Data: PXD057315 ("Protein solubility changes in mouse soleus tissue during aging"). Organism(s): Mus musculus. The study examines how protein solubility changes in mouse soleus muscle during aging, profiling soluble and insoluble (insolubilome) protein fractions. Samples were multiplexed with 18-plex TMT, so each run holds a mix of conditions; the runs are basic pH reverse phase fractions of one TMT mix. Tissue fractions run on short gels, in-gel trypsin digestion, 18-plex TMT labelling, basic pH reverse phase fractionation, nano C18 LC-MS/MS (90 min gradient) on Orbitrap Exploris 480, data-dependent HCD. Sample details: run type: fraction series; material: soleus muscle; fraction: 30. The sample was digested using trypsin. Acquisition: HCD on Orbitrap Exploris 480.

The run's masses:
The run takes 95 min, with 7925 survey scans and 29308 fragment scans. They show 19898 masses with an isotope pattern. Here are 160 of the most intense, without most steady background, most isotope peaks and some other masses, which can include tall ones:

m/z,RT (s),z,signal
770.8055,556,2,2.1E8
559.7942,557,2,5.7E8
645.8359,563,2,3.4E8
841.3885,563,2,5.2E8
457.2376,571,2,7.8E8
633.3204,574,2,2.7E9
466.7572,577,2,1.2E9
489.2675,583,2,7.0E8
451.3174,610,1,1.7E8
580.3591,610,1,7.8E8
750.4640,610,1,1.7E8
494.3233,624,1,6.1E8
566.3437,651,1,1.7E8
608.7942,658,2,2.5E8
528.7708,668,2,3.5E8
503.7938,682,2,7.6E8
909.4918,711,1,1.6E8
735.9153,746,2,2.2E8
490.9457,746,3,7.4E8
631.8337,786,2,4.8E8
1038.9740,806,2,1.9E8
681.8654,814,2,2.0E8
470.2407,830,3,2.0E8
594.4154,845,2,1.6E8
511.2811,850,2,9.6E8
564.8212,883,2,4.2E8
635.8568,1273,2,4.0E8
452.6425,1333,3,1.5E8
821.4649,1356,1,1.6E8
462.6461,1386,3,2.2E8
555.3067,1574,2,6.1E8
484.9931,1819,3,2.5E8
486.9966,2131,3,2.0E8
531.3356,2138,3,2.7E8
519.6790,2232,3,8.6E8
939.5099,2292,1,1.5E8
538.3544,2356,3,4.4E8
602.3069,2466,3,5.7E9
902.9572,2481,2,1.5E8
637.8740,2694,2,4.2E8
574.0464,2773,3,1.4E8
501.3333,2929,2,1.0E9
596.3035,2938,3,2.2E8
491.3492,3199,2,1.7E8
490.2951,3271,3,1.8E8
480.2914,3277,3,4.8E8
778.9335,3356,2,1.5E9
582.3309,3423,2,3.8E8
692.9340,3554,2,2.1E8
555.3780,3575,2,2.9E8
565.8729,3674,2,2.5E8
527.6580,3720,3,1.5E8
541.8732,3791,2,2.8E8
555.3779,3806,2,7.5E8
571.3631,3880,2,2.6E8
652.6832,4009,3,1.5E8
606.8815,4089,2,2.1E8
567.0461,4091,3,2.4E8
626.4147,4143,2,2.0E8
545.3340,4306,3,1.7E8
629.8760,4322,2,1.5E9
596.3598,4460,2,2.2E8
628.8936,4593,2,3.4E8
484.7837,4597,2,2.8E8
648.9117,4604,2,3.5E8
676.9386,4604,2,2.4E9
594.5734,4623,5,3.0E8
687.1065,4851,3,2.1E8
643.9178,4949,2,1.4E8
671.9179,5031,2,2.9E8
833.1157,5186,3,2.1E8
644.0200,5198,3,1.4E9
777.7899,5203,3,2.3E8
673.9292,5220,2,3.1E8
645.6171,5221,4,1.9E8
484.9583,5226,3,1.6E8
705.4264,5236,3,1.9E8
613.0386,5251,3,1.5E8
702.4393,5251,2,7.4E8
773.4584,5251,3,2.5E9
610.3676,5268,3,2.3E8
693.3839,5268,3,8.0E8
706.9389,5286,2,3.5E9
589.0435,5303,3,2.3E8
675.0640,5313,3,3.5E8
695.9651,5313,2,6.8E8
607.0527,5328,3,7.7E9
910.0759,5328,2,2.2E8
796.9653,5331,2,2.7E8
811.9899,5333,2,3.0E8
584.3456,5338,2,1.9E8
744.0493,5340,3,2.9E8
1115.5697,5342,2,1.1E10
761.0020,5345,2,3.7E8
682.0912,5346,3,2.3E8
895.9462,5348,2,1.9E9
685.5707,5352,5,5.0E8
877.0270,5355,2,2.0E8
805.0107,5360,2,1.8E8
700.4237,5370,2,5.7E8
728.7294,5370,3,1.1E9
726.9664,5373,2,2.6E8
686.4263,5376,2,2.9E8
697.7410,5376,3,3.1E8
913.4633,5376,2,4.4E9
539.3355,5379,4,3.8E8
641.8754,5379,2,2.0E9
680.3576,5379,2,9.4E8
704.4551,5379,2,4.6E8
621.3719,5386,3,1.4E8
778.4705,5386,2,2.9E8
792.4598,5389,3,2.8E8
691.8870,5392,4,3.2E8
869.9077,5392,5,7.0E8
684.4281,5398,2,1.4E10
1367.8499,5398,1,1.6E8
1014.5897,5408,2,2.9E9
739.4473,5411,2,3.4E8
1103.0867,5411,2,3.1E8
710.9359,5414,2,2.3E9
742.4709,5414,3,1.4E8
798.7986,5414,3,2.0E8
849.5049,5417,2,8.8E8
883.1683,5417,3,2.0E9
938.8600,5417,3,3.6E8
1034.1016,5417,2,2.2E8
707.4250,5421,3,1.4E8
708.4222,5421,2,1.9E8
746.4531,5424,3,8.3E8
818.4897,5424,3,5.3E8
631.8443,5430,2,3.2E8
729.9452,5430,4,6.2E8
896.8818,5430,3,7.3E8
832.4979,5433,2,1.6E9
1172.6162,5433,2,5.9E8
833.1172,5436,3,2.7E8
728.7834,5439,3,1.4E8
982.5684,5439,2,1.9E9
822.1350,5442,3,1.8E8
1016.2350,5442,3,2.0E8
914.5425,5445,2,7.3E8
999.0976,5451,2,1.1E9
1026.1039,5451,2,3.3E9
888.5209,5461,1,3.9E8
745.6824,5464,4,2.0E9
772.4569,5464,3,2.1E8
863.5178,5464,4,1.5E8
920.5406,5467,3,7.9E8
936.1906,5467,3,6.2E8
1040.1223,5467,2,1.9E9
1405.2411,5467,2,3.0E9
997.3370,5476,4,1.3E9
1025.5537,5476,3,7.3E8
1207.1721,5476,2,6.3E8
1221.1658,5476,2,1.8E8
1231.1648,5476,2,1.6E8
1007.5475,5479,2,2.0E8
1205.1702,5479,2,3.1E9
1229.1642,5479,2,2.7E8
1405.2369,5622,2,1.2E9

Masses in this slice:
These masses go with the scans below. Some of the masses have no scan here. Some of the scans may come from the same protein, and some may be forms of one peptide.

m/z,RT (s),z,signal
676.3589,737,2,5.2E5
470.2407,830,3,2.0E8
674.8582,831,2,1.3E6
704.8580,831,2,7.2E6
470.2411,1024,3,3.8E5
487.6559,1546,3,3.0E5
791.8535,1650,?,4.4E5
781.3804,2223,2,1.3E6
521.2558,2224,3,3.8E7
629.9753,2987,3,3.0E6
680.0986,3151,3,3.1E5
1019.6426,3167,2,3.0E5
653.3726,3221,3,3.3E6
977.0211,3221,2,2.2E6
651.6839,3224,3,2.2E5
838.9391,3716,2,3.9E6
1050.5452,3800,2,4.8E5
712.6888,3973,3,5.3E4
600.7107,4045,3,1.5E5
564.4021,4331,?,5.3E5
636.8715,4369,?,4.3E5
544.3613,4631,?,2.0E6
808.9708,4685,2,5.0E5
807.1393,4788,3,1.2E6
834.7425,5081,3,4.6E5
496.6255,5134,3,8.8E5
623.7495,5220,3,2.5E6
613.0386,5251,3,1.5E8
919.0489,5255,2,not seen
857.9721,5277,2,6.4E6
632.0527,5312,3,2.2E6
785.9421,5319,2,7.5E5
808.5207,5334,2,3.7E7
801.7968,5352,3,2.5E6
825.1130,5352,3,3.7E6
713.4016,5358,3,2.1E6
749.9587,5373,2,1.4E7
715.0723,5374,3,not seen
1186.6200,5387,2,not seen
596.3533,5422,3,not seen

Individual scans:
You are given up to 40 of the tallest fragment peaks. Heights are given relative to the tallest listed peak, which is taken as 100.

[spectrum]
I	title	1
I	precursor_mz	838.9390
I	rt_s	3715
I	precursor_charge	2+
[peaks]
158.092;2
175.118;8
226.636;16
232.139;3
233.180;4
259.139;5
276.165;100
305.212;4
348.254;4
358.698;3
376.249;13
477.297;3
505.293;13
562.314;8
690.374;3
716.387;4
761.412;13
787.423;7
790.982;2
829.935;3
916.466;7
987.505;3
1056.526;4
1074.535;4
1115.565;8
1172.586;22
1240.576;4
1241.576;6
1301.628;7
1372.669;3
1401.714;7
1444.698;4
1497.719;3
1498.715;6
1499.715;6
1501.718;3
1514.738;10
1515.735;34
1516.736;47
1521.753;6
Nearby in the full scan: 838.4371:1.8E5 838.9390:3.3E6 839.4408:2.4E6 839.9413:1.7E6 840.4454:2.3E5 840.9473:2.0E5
Putative IDs:
1) (+304.21)-AEGPGAEASVLDTR | 0.99
Annotated peaks: 276.17 [y2] | 1172.59 [y12] | 505.29 [b2] | 761.41 [y7] | 376.25 [b1] | 175.12 [y1] | 562.31 [b3] | 1115.57 [y11] | 1301.63 [y13] | 787.42 [b6] | 1401.71 [b12] | 916.47 [b7] | 259.14 [y2-NH3] | 348.25 [a1] | 305.21 [whole tag] | 1074.54 [b9] | 716.39 [b5] | 1056.53 [b9-H2O] | 477.30 [a2] | 829.94 [p-H2O^2] | 987.51 [b8] | 690.37 [y6] | 158.09 [y1-NH3]

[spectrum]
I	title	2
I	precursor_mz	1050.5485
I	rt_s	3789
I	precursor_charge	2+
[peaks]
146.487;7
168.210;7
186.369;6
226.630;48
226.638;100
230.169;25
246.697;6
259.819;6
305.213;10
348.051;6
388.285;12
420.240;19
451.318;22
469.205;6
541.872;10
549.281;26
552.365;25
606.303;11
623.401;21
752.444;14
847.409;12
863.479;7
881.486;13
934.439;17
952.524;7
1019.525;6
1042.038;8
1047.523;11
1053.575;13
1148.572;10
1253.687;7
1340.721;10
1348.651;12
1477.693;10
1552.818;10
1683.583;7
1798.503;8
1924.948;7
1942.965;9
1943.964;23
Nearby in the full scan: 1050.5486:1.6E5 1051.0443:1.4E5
Putative IDs:
1) (+304.21)-DEGPGSSITAEEATK(+304.21) | 0.99
Annotated peaks: 549.28 [b2] | 552.37 [y2] | 451.32 [y1] | 623.40 [y3] | 420.24 [b1] | 934.44 [b7] | 752.44 [y4] | 881.49 [y5] | 1053.58 [y7] | 1348.65 [b11] | 847.41 [b6] | 606.30 [b3] | 1047.52 [b8] | 1340.72 [y10] | 1477.69 [b12] | 1148.57 [b9] | 305.21 [whole tag] | 1042.04 [p-NH3^2] | 952.52 [y6] | 1253.69 [y9] | 863.48 [y5-H2O] | 1019.53 [a8]

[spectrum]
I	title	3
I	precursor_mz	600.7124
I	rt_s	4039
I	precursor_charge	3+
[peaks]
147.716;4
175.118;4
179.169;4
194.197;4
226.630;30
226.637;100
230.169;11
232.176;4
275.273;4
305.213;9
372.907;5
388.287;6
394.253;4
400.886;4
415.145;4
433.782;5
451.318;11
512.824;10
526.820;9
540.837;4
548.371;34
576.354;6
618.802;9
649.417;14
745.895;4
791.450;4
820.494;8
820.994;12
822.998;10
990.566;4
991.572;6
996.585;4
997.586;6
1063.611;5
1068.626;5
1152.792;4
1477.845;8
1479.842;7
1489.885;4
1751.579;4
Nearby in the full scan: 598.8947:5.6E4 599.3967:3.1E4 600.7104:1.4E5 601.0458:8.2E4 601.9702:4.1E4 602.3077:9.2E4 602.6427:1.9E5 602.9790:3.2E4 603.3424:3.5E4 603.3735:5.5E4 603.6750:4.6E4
Putative IDs:
1) (+304.21)-K(+304.21)EWVTPK(+304.21) | 0.95
Annotated peaks: 548.37 [y2] | 649.42 [y3] | 451.32 [y1] | 305.21 [whole tag] | 526.82 [b3^2] | 576.35 [b4^2] | 1063.61 [y6] | 433.78 [b2^2]

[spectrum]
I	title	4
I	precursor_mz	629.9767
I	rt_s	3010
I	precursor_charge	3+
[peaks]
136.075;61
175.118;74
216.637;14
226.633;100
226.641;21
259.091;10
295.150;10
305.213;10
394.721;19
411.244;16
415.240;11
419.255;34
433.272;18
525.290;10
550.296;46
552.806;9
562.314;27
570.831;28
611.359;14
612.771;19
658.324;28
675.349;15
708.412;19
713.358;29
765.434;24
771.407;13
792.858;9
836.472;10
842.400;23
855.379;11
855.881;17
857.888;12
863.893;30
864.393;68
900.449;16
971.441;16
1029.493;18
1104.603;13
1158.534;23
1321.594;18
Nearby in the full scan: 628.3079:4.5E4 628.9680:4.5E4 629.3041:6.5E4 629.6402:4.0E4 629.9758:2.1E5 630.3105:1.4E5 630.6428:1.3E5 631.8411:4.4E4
Putative IDs:
1) (+304.21)-NMYEEEINETRR | 0.99
Annotated peaks: 175.12 [y1] | 136.08 [imm(Y)] | 550.30 [b2] | 419.26 [b1] | 713.36 [b3] | 658.32 [y5-NH3] | 842.40 [b4] | 1158.53 [y9-NH3] | 394.72 [y6^2] | 1029.49 [y8-NH3] | 1321.59 [y10-NH3] | 971.44 [b5] | 900.45 [y7-NH3] | 675.35 [y5] | 216.64 [y3^2] | 771.41 [y6-NH3] | 415.24 [y3-NH3] | 305.21 [whole tag] | 259.09 [internal-EE]

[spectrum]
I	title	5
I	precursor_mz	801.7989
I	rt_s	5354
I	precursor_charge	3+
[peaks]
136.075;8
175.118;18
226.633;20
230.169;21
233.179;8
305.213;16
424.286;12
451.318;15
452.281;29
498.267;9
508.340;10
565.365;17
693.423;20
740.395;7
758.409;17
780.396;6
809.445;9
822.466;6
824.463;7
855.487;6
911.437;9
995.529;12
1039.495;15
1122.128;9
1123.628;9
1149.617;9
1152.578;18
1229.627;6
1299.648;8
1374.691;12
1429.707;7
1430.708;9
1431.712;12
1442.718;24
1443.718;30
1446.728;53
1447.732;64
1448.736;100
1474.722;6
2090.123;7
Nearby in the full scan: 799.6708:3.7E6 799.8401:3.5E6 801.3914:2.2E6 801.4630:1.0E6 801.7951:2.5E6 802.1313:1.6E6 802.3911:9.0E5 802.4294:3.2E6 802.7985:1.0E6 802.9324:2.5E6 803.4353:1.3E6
Putative IDs:
1) (+304.21)-FLQEK(+304.21)GPSVDWGK(+304.21) | 0.99
Annotated peaks: 452.28 [b1] | 693.42 [b3] | 565.37 [b2] | 305.21 [whole tag] | 451.32 [y1] | 424.29 [a1] | 508.34 [y2] | 1149.62 [y8] | 809.45 [y4] | 822.47 [b4] | 855.49 [b10^2]

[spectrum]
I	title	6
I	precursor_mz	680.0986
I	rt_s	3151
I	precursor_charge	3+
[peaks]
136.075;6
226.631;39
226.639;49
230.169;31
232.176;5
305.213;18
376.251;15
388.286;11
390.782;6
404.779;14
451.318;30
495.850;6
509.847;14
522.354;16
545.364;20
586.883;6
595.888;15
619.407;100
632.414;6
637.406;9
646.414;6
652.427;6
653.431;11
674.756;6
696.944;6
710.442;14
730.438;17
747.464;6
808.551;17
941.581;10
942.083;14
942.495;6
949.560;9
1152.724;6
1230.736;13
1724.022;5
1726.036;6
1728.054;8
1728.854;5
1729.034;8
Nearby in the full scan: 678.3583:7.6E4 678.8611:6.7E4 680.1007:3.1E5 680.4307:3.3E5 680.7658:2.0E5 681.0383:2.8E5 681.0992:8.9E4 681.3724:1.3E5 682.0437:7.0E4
Putative IDs:
1) (+304.21)-AK(+304.21)PLATTQPAK(+304.21) | 0.99
Annotated peaks: 619.41 [y3] | 451.32 [y1] | 545.36 [b5^2] | 305.21 [whole tag] | 730.44 [y4-NH3] | 808.55 [b2] | 522.35 [y2] | 376.25 [b1] | 595.89 [b6^2] | 509.85 [b4^2] | 404.78 [b2^2] | 710.44 [b8^2] | 1230.74 [y9] | 949.56 [y6] | 637.41 [b7-H2O^2] | 646.41 [b7^2] | 747.46 [y4] | 586.88 [b6-H2O^2]

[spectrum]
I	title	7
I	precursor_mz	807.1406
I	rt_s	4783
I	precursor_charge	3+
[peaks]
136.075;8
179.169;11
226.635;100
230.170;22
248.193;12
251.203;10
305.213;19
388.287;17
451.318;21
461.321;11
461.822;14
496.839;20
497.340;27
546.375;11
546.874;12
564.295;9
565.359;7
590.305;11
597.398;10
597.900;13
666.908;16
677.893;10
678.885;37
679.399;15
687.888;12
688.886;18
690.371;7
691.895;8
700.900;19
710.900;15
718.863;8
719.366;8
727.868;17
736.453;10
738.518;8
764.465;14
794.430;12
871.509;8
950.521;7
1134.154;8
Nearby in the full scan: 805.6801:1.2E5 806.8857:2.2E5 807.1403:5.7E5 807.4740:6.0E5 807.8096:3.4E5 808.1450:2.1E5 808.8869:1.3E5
Putative IDs:
1) (+304.21)-K(+304.21)LAAVTYNGVDNNK(+304.21) | 0.99
Annotated peaks: 451.32 [y1] | 496.84 [b4^2] | 305.21 [whole tag] | 679.40 [y3] | 794.43 [y4] | 546.87 [b5^2+i] | 546.38 [b5^2] | 461.32 [b3^2] | 136.08 [imm(Y)] | 565.36 [y2] | 950.52 [y6]

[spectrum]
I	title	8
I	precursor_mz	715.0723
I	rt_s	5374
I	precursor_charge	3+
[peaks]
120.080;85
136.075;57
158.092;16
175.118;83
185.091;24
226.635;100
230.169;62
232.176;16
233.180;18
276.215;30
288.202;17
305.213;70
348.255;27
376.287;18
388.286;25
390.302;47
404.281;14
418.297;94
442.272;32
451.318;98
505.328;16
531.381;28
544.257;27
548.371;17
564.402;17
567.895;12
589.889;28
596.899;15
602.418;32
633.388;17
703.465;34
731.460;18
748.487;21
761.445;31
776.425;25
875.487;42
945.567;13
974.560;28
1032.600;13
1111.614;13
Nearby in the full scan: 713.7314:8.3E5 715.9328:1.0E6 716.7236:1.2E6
Putative IDs:
1) (+304.21)-LSQQIASHVVSTATQLR | 0.99
Annotated peaks: 418.30 [b1] | 175.12 [y1] | 305.21 [whole tag] | 390.30 [a1] | 875.49 [y8] | 761.45 [b4] | 974.56 [y9] | 776.43 [y7] | 633.39 [b3] | 288.20 [y2] | 158.09 [y1-NH3] | 505.33 [b2] | 1111.61 [y10] | 1032.60 [b7] | 945.57 [b6]

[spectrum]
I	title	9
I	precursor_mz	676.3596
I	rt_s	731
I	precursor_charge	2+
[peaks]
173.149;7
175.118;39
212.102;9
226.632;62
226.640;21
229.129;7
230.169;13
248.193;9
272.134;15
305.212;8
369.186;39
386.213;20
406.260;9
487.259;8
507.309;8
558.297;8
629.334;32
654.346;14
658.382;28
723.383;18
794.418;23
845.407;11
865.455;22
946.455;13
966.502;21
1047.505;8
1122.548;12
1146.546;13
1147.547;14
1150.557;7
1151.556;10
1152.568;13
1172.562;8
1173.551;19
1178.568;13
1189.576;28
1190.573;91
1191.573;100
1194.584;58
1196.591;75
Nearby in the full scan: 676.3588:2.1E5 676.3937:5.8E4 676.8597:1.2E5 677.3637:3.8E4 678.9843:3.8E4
Putative IDs:
1) (+304.21)-TTSEAATPNR | 0.99
Annotated peaks: 369.19 [y3-NH3] | 175.12 [y1] | 629.33 [y6] | 794.42 [b5] | 865.46 [b6] | 966.50 [b7] | 386.21 [y3] | 723.38 [b4] | 272.13 [y2-NH3] | 946.46 [y9] | 845.41 [y8] | 406.26 [b1] | 487.26 [y4] | 305.21 [whole tag] | 507.31 [b2] | 558.30 [y5]

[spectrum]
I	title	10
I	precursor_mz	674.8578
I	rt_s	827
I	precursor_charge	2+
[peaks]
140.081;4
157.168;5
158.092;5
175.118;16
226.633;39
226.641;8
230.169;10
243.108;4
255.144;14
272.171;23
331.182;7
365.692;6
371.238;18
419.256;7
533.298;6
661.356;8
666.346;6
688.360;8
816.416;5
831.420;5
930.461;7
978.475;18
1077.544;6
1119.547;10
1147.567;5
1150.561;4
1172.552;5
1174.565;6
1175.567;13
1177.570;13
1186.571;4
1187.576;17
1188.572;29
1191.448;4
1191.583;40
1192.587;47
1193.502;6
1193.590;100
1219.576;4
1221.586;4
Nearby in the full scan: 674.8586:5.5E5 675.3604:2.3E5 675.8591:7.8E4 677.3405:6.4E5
Putative IDs:
1) (+304.21)-NNQSTEVPR | 0.99
Annotated peaks: 272.17 [y2] | 978.48 [b6] | 371.24 [y3] | 175.12 [y1] | 255.14 [y2-NH3] | 661.36 [b3] | 688.36 [y6] | 930.46 [y8] | 419.26 [b1] | 533.30 [b2] | 1077.54 [b7] | 666.35 [p-NH3^2] | 816.42 [y7] | 158.09 [y1-NH3] | 831.42 [b5-H2O]

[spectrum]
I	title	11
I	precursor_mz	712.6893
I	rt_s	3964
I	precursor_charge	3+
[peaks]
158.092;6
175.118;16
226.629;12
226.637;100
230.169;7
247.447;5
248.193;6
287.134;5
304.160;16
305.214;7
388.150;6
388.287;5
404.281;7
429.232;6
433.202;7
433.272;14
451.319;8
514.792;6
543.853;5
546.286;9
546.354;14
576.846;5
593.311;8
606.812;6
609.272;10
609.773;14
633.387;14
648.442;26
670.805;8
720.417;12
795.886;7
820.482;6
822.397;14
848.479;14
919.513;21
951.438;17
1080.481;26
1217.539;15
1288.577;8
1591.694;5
Putative IDs:
1) (+304.21)-QLSSQAHEEFEIEER | 0.99
Annotated peaks: 1080.48 [y8] | 919.51 [b6] | 951.44 [y7] | 175.12 [y1] | 304.16 [y2] | 1217.54 [y9] | 609.77 [y9^2+i] | 546.35 [b2] | 822.40 [y6] | 633.39 [b3] | 433.27 [b1] | 848.48 [b5] | 720.42 [b4] | 609.27 [y9^2] | 546.29 [y4] | 1288.58 [y10] | 593.31 [b8^2] | 305.21 [whole tag] | 795.89 [b11^2] | 433.20 [y3] | 158.09 [y1-NH3] | 820.48 [a5] | 287.13 [y2-NH3]

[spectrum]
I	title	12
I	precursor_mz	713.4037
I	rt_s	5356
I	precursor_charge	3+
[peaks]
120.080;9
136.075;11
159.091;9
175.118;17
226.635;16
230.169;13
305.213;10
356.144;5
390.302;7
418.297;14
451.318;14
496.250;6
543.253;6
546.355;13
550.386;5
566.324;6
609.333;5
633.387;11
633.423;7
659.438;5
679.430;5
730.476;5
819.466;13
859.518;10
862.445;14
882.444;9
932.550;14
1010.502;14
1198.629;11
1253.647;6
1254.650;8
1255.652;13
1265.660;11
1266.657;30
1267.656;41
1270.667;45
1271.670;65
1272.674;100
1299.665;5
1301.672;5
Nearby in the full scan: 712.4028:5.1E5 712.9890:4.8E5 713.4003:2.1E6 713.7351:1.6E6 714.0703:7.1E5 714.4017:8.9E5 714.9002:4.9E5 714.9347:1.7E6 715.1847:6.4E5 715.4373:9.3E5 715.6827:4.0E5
Putative IDs:
1) (+304.21)-QLLAEMVQSHM(+15.99)VK(+304.21) | 0.60
2) (+304.21)-QLLAEM(+15.99)VQSHMVK(+304.21) | 0.30
The site of the modification is ambiguous.
Annotated peaks, assuming the first: 451.32 [y1] | 546.36 [b2] | 305.21 [whole tag] | 859.52 [b5] | 633.42 [y3-CH4SO] | 659.44 [b3] | 550.39 [y2] | 730.48 [b4]

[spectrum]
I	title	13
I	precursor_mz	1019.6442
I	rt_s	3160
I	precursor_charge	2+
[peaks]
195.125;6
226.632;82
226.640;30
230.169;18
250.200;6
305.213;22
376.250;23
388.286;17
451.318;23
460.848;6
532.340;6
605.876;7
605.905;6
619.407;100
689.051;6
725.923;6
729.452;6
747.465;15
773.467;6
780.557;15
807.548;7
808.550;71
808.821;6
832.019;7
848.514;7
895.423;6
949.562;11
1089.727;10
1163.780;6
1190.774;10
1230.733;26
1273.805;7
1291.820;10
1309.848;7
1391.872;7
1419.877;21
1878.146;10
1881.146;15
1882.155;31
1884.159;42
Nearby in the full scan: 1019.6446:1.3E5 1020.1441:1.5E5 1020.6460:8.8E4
The same neutral mass as scan 6, in a different charge state and at about the same time. Shared peaks include scan 6's b1, b2, y1, y3, y4, y6 and y9.
Putative IDs:
1) (+304.21)-AK(+304.21)PLATTQPAK(+304.21) | 0.99
Annotated peaks: 619.41 [y3] | 808.55 [b2] | 1230.73 [y9] | 451.32 [y1] | 376.25 [b1] | 305.21 [whole tag] | 1419.88 [b8] | 747.47 [y4] | 780.56 [a2] | 949.56 [y6] | 1190.77 [b6] | 1089.73 [b5] | 1291.82 [b7] | 848.51 [y5] | 832.02 [y10^2] | 1273.81 [b7-H2O] | 729.45 [y4-H2O]

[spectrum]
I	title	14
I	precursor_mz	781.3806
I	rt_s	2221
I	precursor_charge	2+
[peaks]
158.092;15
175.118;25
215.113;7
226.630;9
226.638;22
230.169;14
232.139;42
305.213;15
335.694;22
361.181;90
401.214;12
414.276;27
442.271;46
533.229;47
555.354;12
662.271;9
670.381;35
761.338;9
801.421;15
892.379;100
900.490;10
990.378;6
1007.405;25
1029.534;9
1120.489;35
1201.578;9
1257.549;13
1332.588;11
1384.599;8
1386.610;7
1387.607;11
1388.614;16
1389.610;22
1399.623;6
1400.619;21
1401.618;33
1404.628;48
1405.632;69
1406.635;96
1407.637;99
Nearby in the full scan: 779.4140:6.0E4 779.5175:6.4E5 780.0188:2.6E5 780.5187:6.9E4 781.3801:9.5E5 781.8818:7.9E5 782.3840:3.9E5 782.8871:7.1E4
Putative IDs:
1) (+304.21)-HIDMVEGDEGR | 0.99
Annotated peaks: 892.38 [y8] | 361.18 [y3] | 533.23 [y5] | 442.27 [b1] | 232.14 [y2] | 670.38 [b3] | 1120.49 [y10] | 414.28 [a1] | 1007.41 [y9] | 175.12 [y1] | 801.42 [b4] | 305.21 [whole tag] | 158.09 [y1-NH3] | 555.35 [b2] | 900.49 [b5] | 662.27 [y6] | 1029.53 [b6] | 1201.58 [b8] | 761.34 [y7] | 215.11 [y2-NH3] | 990.38 [y9-NH3]

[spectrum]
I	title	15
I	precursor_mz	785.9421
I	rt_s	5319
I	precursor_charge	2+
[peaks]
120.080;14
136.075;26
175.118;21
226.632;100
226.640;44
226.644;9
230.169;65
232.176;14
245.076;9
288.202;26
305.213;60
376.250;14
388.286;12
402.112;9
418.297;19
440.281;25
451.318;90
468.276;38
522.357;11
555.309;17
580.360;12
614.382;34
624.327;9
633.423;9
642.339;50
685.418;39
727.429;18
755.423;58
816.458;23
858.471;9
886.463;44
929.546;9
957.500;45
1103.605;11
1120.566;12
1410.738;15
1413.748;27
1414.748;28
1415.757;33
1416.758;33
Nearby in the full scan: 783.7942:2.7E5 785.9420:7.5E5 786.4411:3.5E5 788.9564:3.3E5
Putative IDs:
1) (+304.21)-YSSLMAYK(+304.21) | 0.99
Annotated peaks: 451.32 [y1] | 305.21 [whole tag] | 755.42 [b4] | 642.34 [b3] | 957.50 [b6] | 886.46 [b5] | 685.42 [y3] | 468.28 [b1] | 614.38 [y2] | 136.08 [imm(Y)] | 440.28 [a1] | 816.46 [y4] | 727.43 [a4] | 555.31 [b2] | 1120.57 [b7] | 1103.61 [y7] | 624.33 [b3-H2O] | 929.55 [y5] | 858.47 [a5]

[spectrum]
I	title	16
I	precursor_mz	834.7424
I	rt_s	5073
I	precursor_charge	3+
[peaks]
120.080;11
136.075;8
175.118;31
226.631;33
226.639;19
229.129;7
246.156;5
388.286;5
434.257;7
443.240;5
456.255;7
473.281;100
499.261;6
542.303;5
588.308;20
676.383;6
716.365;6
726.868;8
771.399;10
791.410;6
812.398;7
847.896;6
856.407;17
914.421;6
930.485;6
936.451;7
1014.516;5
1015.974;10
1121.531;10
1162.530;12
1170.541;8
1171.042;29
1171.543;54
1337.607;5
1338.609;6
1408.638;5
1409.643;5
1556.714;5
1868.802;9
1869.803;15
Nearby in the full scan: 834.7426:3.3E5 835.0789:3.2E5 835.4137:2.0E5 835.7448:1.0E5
Putative IDs:
1) (+304.21)-ELEDRFASEANGYQDNIAR | 0.99
Annotated peaks: 473.28 [y4] | 175.12 [y1] | 588.31 [y5] | 856.41 [y15^2] | 120.08 [imm(F)] | 1121.53 [y10] | 726.87 [b10^2] | 136.08 [imm(Y)] | 936.45 [y8] | 812.40 [b12^2] | 229.13 [y2-NH3] | 456.26 [y4-NH3] | 434.26 [b1] | 791.41 [b4] | 930.49 [b5-NH3] | 1338.61 [y12+i] | 847.90 [y15-NH3^2] | 716.37 [y6] | 676.38 [b3] | 246.16 [y2] | 1409.64 [y13+i] | 1408.64 [y13] | 1337.61 [y12]

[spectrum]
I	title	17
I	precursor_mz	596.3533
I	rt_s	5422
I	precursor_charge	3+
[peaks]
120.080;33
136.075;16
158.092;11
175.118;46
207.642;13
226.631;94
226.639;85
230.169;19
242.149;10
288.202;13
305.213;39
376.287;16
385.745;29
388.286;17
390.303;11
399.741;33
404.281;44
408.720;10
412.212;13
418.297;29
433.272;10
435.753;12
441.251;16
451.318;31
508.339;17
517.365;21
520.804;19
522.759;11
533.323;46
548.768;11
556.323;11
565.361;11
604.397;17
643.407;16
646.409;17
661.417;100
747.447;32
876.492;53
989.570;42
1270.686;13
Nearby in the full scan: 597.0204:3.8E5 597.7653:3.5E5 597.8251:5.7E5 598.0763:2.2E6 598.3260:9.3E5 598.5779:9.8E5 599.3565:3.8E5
Putative IDs:
1) (+304.21)-VISGHLEALQFLR | 0.99
Annotated peaks: 661.42 [b4] | 876.49 [y7] | 175.12 [y1] | 404.28 [b1] | 989.57 [y8] | 305.21 [whole tag] | 120.08 [imm(F)] | 399.74 [b5^2] | 747.45 [y6] | 517.37 [b2] | 520.80 [b7^2] | 604.40 [b3] | 376.29 [a1] | 643.41 [b4-H2O] | 288.20 [y2] | 1270.69 [y11] | 556.32 [b8^2] | 158.09 [y1-NH3] | 242.15 [internal-LQ]

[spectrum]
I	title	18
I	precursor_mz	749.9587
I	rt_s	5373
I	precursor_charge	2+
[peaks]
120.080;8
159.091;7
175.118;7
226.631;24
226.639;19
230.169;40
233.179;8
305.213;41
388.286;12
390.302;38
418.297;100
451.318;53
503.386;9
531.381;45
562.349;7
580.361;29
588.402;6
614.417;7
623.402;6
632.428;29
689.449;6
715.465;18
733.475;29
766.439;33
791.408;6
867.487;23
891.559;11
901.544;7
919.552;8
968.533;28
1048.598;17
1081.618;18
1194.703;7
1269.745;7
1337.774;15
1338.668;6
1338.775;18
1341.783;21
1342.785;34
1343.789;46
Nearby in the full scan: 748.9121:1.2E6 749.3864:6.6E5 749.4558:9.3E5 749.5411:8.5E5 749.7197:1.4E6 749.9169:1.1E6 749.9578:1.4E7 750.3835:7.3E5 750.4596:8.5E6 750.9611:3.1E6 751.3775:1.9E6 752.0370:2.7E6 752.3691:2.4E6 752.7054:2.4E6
Putative IDs:
1) (+304.21)-LITTWEK(+304.21) | 0.99
Annotated peaks: 418.30 [b1] | 451.32 [y1] | 531.38 [b2] | 305.21 [whole tag] | 390.30 [a1] | 766.44 [y3] | 632.43 [b3] | 580.36 [y2] | 733.48 [b4] | 968.53 [y5] | 867.49 [y4] | 1081.62 [y6] | 715.47 [b4-H2O] | 1048.60 [b6] | 891.56 [a5] | 503.39 [a2] | 919.55 [b5] | 901.54 [b5-H2O] | 562.35 [y2-H2O] | 614.42 [b3-H2O] | 159.09 [imm(W)]

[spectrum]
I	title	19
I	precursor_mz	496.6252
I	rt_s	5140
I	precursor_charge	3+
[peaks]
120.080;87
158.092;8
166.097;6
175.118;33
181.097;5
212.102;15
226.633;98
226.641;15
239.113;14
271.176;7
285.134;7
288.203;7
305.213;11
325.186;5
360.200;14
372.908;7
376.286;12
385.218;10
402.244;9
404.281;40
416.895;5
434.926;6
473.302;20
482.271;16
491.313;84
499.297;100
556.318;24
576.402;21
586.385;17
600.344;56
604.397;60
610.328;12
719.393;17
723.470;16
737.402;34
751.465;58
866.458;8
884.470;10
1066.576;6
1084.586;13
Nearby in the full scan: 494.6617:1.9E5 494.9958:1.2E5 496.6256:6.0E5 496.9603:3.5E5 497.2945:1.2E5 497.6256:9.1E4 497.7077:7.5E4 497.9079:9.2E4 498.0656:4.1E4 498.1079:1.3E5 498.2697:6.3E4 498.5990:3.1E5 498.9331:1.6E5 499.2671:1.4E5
Putative IDs:
1) (+304.21)-VSLFHTPNLR | 0.99
Annotated peaks: 499.30 [y4] | 120.08 [imm(F)] | 491.31 [b2] | 604.40 [b3] | 751.47 [b4] | 600.34 [y5] | 404.28 [b1] | 737.40 [y6] | 175.12 [y1] | 576.40 [a3] | 473.30 [b2-H2O] | 719.39 [y6-H2O] | 586.39 [b3-H2O] | 723.47 [a4] | 482.27 [y4-NH3] | 212.10 [internal-PN] | 239.11 [internal-HT] | 360.20 [y6-H2O^2] | 1084.59 [y9] | 376.29 [a1] | 305.21 [whole tag] | 385.22 [y3-NH3] | 884.47 [y7] | 402.24 [y3] | 158.09 [y1-NH3] | 866.46 [y7-H2O] | 271.18 [y2-NH3] | 288.20 [y2] | 285.13 [internal-FH] | 1066.58 [y9-H2O] | 325.19 [internal-PNL]

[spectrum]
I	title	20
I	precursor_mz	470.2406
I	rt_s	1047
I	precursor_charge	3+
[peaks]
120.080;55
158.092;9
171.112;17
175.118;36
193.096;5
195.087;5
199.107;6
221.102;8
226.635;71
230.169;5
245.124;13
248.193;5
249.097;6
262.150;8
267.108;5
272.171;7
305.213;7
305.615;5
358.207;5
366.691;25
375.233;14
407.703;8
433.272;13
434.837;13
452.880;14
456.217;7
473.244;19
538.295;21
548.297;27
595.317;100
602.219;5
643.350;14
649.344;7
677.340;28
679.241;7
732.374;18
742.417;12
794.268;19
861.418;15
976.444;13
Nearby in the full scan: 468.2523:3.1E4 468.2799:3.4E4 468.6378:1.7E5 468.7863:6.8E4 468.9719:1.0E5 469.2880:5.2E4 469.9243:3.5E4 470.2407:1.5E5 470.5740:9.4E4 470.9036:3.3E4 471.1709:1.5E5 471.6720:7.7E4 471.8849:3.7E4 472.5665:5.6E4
Putative IDs:
1) (+304.21)-QDEHGYISR | 0.99
Annotated peaks: 595.32 [y5] | 175.12 [y1] | 677.34 [b3] | 548.30 [b2] | 366.69 [y6^2] | 538.30 [y4] | 732.37 [y6] | 861.42 [y7] | 375.23 [y3] | 976.44 [y8] | 433.27 [b1] | 245.12 [y2-NH3] | 158.09 [y1-NH3] | 407.70 [b4^2] | 262.15 [y2] | 305.21 [whole tag] | 649.34 [a3] | 249.10 [internal-EH-H2O] | 195.09 [internal-HG] | 267.11 [internal-EH] | 358.21 [y3-NH3]

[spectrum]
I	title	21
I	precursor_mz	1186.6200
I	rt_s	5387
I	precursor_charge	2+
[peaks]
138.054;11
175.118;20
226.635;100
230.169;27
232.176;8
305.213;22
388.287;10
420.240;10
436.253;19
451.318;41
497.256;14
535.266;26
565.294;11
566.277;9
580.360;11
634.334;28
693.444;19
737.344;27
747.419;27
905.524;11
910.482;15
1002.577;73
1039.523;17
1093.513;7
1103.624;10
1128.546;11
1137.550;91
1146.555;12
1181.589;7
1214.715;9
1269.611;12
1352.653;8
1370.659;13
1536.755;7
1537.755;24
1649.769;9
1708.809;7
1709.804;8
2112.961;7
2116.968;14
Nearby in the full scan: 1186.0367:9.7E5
Putative IDs:
1) (+304.21)-DDVLYETETPPDLEK(+304.21) | 0.99
Annotated peaks: 1002.58 [y6] | 451.32 [y1] | 634.33 [b3] | 747.42 [b4] | 535.27 [b2] | 305.21 [whole tag] | 693.44 [y3] | 1039.52 [b6] | 910.48 [b5] | 1370.66 [b9] | 1269.61 [b8] | 905.52 [y5] | 580.36 [y2] | 420.24 [b1] | 1103.62 [y7] | 1352.65 [b9-H2O]

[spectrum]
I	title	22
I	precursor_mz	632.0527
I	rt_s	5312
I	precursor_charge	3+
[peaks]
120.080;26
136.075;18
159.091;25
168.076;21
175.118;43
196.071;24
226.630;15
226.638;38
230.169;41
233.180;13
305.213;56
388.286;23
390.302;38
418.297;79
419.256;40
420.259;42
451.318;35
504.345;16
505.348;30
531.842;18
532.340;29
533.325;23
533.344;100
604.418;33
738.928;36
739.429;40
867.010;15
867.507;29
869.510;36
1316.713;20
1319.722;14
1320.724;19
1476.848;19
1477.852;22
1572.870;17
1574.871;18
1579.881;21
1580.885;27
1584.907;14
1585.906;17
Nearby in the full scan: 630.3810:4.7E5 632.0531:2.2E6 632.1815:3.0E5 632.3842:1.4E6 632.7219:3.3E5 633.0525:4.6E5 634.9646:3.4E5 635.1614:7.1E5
Putative IDs:
1) (+304.21)-LPGDK(+304.21)GLVLMSR | 0.60
Annotated peaks: 418.30 [b1] | 305.21 [whole tag] | 175.12 [y1] | 739.43 [y11^2+i] | 390.30 [a1] | 738.93 [y11^2] | 1477.85 [y11+i] | 1476.85 [y11]

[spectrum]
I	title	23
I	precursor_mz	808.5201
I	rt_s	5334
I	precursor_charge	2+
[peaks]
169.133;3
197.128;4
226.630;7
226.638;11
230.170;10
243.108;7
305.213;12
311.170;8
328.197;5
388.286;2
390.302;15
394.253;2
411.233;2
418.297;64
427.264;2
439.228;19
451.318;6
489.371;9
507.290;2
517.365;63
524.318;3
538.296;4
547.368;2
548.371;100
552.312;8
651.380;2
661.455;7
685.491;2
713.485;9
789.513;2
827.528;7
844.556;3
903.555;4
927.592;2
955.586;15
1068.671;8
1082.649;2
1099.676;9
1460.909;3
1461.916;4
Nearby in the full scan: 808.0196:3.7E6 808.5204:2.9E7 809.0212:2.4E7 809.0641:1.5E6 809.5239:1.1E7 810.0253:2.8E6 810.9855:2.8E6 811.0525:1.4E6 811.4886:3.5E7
Putative IDs:
1) (+304.21)-LVPVNQIPK(+304.21) | 0.99
Annotated peaks: 548.37 [y2] | 418.30 [b1] | 517.37 [b2] | 439.23 [internal-PVNQ] | 955.59 [b6] | 390.30 [a1] | 305.21 [whole tag] | 1099.68 [y7] | 713.49 [b4] | 489.37 [a2] | 1068.67 [b7] | 311.17 [internal-PVN] | 552.31 [internal-PVNQI] | 827.53 [b5] | 661.46 [y3] | 243.11 [internal-NQ] | 451.32 [y1] | 903.56 [y5] | 197.13 [internal-VP] | 169.13 [internal-VP-CO] | 685.49 [a4] | 927.59 [a6] | 789.51 [y4] | 1082.65 [y7-NH3]

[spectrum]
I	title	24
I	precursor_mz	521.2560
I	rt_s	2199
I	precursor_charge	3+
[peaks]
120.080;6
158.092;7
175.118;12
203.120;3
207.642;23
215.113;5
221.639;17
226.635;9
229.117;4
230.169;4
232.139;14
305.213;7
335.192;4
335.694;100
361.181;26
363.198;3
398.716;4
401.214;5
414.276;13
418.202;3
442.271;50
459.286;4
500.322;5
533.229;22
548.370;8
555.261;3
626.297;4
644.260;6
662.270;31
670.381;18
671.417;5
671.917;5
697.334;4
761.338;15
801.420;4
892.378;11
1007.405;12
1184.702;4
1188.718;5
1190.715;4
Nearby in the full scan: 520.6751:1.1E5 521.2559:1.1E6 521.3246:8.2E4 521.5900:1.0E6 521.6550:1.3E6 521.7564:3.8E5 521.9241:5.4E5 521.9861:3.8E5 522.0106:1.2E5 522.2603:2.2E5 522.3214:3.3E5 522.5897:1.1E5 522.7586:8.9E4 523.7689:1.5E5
Same neutral mass as scan 14, at another charge and at about the same time. The peaks in common include scan 14's y1, y2, y3, y5, y6, y7, y8 and y9.
Putative IDs:
1) (+304.21)-HIDMVEGDEGR | 0.99
Annotated peaks: 335.69 [b3^2] | 442.27 [b1] | 662.27 [y6] | 361.18 [y3] | 533.23 [y5] | 670.38 [b3] | 221.64 [b1^2] | 761.34 [y7] | 232.14 [y2] | 414.28 [a1] | 175.12 [y1] | 1007.41 [y9] | 892.38 [y8] | 305.21 [whole tag] | 158.09 [y1-NH3] | 644.26 [y6-H2O] | 215.11 [y2-NH3] | 401.21 [b4^2] | 229.12 [internal-ID] | 801.42 [b4]

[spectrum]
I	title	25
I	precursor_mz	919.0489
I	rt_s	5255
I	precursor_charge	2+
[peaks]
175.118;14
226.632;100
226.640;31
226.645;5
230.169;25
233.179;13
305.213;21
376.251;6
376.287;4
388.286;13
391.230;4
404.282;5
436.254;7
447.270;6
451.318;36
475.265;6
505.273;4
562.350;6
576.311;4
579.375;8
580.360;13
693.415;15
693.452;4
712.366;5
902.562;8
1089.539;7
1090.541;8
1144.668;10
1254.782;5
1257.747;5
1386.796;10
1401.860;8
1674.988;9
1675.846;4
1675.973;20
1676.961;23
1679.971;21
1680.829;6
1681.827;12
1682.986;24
Putative IDs:
1) (+304.21)-MFEK(+304.21)LEK(+304.21) | 0.90
Annotated peaks: 451.32 [y1] | 305.21 [whole tag] | 580.36 [y2] | 1144.67 [b4] | 1386.80 [b6] | 1401.86 [y6] | 436.25 [b1] | 562.35 [y2-H2O] | 1257.75 [b5] | 1254.78 [y5] | 712.37 [b3] | 693.45 [y3]

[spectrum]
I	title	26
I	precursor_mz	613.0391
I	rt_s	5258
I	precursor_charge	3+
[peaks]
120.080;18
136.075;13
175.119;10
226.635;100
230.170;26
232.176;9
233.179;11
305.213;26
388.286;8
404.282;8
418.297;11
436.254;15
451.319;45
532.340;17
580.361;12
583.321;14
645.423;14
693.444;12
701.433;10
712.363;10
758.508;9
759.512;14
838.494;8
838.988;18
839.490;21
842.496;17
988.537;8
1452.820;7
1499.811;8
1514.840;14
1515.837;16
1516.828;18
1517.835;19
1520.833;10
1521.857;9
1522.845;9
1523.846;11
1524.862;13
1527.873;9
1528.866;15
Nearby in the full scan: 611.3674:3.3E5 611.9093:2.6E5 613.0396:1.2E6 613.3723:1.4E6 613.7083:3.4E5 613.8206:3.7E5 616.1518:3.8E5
Same neutral mass as scan 25, in a different charge state and at about the same time. The peaks in common include that scan's b1, b3, y1, y2 and y3.
Putative IDs:
1) (+304.21)-MFEK(+304.21)LEK(+304.21) | 0.99
Annotated peaks: 451.32 [y1] | 305.21 [whole tag] | 120.08 [imm(F)] | 436.25 [b1] | 583.32 [b2] | 693.44 [y3] | 580.36 [y2] | 701.43 [y6^2] | 712.36 [b3]

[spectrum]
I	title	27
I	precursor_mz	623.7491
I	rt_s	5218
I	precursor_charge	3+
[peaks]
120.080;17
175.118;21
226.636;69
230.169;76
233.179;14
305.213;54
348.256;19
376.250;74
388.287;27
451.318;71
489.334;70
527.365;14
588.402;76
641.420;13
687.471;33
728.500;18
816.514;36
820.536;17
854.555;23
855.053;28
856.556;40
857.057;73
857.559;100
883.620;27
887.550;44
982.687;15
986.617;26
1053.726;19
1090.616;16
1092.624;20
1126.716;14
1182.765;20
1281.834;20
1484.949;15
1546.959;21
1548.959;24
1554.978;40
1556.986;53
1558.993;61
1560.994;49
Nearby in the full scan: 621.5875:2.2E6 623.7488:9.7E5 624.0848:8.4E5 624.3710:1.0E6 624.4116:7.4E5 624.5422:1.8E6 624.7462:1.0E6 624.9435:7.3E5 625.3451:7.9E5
Putative IDs:
1) (+304.21)-ALVVEAVK(+304.21)K(+304.21) | 0.99
Annotated peaks: 588.40 [b3] | 376.25 [b1] | 451.32 [y1] | 489.33 [b2] | 305.21 [whole tag] | 887.55 [b6] | 816.51 [b5] | 687.47 [b4] | 883.62 [y2] | 986.62 [b7] | 1281.83 [y6] | 1182.77 [y5] | 348.26 [a1] | 1053.73 [y4] | 982.69 [y3] | 527.37 [y4^2] | 641.42 [y6^2]

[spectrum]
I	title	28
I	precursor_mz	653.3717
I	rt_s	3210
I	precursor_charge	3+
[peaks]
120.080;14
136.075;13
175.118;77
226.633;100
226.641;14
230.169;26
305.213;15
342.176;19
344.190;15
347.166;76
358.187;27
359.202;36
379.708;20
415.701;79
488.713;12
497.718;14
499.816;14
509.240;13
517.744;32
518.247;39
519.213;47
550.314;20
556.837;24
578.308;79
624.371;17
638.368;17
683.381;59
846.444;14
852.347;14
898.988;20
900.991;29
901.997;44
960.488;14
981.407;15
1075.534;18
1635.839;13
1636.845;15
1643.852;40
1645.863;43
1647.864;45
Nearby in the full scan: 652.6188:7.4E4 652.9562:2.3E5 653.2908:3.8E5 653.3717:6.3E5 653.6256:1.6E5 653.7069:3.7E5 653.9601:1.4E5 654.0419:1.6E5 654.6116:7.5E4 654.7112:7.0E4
Putative IDs:
1) (+304.21)-FK(+304.21)NNYPVQPSR | 0.99
Annotated peaks: 175.12 [y1] | 683.38 [y6] | 359.20 [y3] | 556.84 [b4^2] | 342.18 [y3-NH3] | 638.37 [b5^2] | 305.21 [whole tag] | 499.82 [b3^2] | 960.49 [y8] | 120.08 [imm(F)] | 846.44 [y7] | 136.08 [imm(Y)]
Probably co-isolated: (+304.21)-SGEHDFGAAFDGDGDR, 3+, precursor 652.96. Ions: 347.17 [y3] | 519.21 [y5] | 578.31 [b3] | 852.35 [y8]

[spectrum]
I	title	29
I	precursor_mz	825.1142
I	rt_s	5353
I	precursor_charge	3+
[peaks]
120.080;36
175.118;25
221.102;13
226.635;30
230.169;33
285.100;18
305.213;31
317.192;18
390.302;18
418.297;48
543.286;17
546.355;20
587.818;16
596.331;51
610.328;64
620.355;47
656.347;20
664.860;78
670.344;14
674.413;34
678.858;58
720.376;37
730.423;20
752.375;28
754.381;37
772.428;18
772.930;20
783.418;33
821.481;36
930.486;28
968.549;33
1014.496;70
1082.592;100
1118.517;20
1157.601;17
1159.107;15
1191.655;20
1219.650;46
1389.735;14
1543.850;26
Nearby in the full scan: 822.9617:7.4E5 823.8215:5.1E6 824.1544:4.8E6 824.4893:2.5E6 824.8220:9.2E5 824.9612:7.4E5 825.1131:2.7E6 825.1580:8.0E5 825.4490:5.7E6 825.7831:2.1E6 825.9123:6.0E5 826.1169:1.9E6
Putative IDs:
1) (+304.21)-LSDYFPK(+304.21)PYPNPEAAR | 0.99
Annotated peaks: 1014.50 [y9] | 418.30 [b1] | 620.36 [b3] | 754.38 [y7] | 120.08 [imm(F)] | 783.42 [b4] | 305.21 [whole tag] | 930.49 [b5] | 1543.85 [y11] | 175.12 [y1] | 772.93 [y11^2+i] | 730.42 [b7^2] | 317.19 [y3] | 390.30 [a1] | 772.43 [y11^2] | 543.29 [y5]

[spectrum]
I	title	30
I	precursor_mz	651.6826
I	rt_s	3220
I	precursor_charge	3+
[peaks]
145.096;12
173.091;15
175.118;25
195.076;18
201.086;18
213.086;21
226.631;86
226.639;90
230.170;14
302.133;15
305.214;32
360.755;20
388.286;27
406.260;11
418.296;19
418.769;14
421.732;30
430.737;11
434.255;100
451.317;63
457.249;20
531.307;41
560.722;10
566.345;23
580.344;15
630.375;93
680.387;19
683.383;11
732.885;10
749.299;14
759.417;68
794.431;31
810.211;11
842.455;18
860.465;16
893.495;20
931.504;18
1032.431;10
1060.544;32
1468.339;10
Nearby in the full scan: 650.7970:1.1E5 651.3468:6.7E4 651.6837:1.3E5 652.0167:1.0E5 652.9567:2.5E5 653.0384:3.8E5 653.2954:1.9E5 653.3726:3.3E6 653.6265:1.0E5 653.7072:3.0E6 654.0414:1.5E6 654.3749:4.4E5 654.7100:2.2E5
Putative IDs:
1) (+304.21)-EPVETAEVNNDK(+304.21) | 0.99
Annotated peaks: 434.26 [b1] | 630.38 [b3] | 759.42 [b4] | 451.32 [y1] | 531.31 [b2] | 305.21 [whole tag] | 1060.54 [b7] | 794.43 [y4] | 566.35 [y2] | 893.50 [y5] | 680.39 [y3] | 842.46 [b5-H2O] | 201.09 [internal-AE] | 931.50 [b6] | 860.47 [b5] | 173.09 [internal-TA] | 302.13 [internal-ETA] | 145.10 [internal-TA-CO] | 406.26 [a1]

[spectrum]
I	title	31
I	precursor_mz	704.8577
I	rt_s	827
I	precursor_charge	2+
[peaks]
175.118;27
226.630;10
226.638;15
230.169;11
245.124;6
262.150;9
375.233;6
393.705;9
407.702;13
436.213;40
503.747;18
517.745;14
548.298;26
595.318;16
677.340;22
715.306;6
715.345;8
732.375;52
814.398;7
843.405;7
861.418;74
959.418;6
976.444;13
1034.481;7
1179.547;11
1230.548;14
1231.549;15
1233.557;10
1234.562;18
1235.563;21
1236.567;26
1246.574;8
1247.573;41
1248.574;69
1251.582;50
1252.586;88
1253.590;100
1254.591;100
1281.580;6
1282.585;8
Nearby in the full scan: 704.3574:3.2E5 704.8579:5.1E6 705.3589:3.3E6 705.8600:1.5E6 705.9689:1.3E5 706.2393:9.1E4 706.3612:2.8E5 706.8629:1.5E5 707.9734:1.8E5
The same neutral mass as scan 20, in a different charge state, but 4 min earlier. The peaks in common include that scan's b4^2, y1, y2, y3, y5, y6, y7 and y8.
Putative IDs:
1) (+304.21)-QDEHGYISR | 0.99
Annotated peaks: 861.42 [y7] | 732.38 [y6] | 436.21 [b5^2] | 175.12 [y1] | 548.30 [b2] | 677.34 [b3] | 595.32 [y5] | 517.75 [b6^2] | 976.44 [y8] | 407.70 [b4^2] | 262.15 [y2] | 715.35 [y6-NH3] | 1034.48 [b6] | 843.41 [y7-H2O] | 814.40 [b4] | 375.23 [y3] | 959.42 [y8-NH3] | 245.12 [y2-NH3]

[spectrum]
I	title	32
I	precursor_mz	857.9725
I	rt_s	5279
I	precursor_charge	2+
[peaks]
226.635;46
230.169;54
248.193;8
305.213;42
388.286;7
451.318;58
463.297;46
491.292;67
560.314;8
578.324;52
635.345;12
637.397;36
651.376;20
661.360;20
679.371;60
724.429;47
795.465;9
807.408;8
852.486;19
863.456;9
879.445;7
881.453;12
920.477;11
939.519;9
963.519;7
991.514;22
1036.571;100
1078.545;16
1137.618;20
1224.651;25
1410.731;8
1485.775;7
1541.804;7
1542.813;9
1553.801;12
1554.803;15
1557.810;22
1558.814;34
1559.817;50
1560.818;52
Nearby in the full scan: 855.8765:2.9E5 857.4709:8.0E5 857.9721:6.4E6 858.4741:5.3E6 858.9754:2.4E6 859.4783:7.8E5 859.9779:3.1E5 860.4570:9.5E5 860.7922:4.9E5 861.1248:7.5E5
Putative IDs:
1) (+304.21)-WSTPSGASWK(+304.21) | 0.99
Annotated peaks: 1036.57 [y7] | 491.29 [b1] | 679.37 [b3] | 451.32 [y1] | 578.32 [b2] | 724.43 [y3] | 463.30 [a1] | 305.21 [whole tag] | 637.40 [y2] | 1224.65 [y9] | 991.51 [b7] | 661.36 [b3-H2O] | 1137.62 [y8] | 651.38 [a3] | 852.49 [y5] | 1078.55 [b8] | 920.48 [b6] | 939.52 [y6] | 863.46 [b5] | 795.47 [y4] | 560.31 [b2-H2O] | 963.52 [a7]

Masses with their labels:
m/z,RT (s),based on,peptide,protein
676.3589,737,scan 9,(+304.21)-TTSEAATPNR,Myom2
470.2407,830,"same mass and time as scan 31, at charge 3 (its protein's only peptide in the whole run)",(+304.21)-QDEHGYISR,Hspb1 (rests on one peptide)
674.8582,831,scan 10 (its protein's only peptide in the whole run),(+304.21)-NNQSTEVPR,Arap1 (rests on one peptide)
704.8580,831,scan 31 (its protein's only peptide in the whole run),(+304.21)-QDEHGYISR,Hspb1 (rests on one peptide)
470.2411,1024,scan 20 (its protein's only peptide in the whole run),(+304.21)-QDEHGYISR,Hspb1 (rests on one peptide)
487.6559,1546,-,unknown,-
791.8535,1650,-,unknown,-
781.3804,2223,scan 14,(+304.21)-HIDMVEGDEGR,Hk2
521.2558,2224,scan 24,(+304.21)-HIDMVEGDEGR,Hk2
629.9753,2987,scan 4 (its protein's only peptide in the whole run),(+304.21)-NMYEEEINETRR,Lmnb1 (rests on one peptide)
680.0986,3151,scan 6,(+304.21)-AK(+304.21)PLATTQPAK(+304.21),Map4
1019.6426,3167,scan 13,(+304.21)-AK(+304.21)PLATTQPAK(+304.21),Map4
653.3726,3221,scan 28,(+304.21)-FK(+304.21)NNYPVQPSR,Map4
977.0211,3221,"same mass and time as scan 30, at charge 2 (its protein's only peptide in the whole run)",(+304.21)-EPVETAEVNNDK(+304.21),Ciapin1 (rests on one peptide)
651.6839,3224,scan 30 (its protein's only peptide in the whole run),(+304.21)-EPVETAEVNNDK(+304.21),Ciapin1 (rests on one peptide)
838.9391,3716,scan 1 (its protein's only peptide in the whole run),(+304.21)-AEGPGAEASVLDTR,Svil (rests on one peptide)
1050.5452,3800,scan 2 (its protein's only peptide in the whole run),(+304.21)-DEGPGSSITAEEATK(+304.21),Xrcc5 (rests on one peptide)
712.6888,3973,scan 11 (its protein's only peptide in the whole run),(+304.21)-QLSSQAHEEFEIEER,Ttn (rests on one peptide)
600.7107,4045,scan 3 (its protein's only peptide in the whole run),(+304.21)-K(+304.21)EWVTPK(+304.21),Parp1 (rests on one peptide)
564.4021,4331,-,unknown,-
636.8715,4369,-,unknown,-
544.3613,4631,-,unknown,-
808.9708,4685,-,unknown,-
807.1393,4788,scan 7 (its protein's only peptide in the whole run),(+304.21)-K(+304.21)LAAVTYNGVDNNK(+304.21),Septin7 (rests on one peptide)
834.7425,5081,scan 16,(+304.21)-ELEDRFASEANGYQDNIAR,Des
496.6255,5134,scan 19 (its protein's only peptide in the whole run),(+304.21)-VSLFHTPNLR,Pgs1 (rests on one peptide)
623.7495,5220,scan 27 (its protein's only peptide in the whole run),(+304.21)-ALVVEAVK(+304.21)K(+304.21),Ulk3 (rests on one peptide)
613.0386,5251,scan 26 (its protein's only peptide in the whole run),(+304.21)-MFEK(+304.21)LEK(+304.21),Hadha (rests on one peptide)
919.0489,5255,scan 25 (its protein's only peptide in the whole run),(+304.21)-MFEK(+304.21)LEK(+304.21),Hadha (rests on one peptide)
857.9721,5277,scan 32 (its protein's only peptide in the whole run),(+304.21)-WSTPSGASWK(+304.21),Ehhadh (rests on one peptide)
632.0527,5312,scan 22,(+304.21)-LPGDK(+304.21)GLVLMSR (uncertain),"Canx, if the peptide is right"
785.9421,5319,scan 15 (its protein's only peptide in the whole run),(+304.21)-YSSLMAYK(+304.21),Abca8b (rests on one peptide)
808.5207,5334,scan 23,(+304.21)-LVPVNQIPK(+304.21),Vwa8
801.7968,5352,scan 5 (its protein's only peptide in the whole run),(+304.21)-FLQEK(+304.21)GPSVDWGK(+304.21),Ugp2 (rests on one peptide)
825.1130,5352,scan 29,(+304.21)-LSDYFPK(+304.21)PYPNPEAAR,Cyc1
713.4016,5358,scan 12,(+304.21)-QLLAEMVQSHM(+15.99)VK(+304.21) (site uncertain),Vwa8
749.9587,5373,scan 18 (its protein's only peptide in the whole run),(+304.21)-LITTWEK(+304.21),Tmem19 (rests on one peptide)
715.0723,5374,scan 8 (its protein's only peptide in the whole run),(+304.21)-LSQQIASHVVSTATQLR,Rtn2 (rests on one peptide)
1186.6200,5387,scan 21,(+304.21)-DDVLYETETPPDLEK(+304.21),Myom2
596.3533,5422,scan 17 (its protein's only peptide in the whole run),(+304.21)-VISGHLEALQFLR,Mcat (rests on one peptide)

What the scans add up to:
- Scans 6, 13 and 28: 2 peptides of Microtubule-associated protein (Map4, A0A0G2JFH2). These scans cover residues 551-561 and 1133-1143 of its 1441 residues.
- Scans 9 and 21: 2 peptides of Myomesin 2 (Myom2, Q14BI5). These scans cover residues 861-870 and 1166-1180 of its 1463 residues.
- Scans 12 and 23: 2 peptides of von Willebrand factor A domain-containing protein 8 (Vwa8, Q8CC88). These scans cover residues 428-440 and 1772-1780 of its 1905 residues.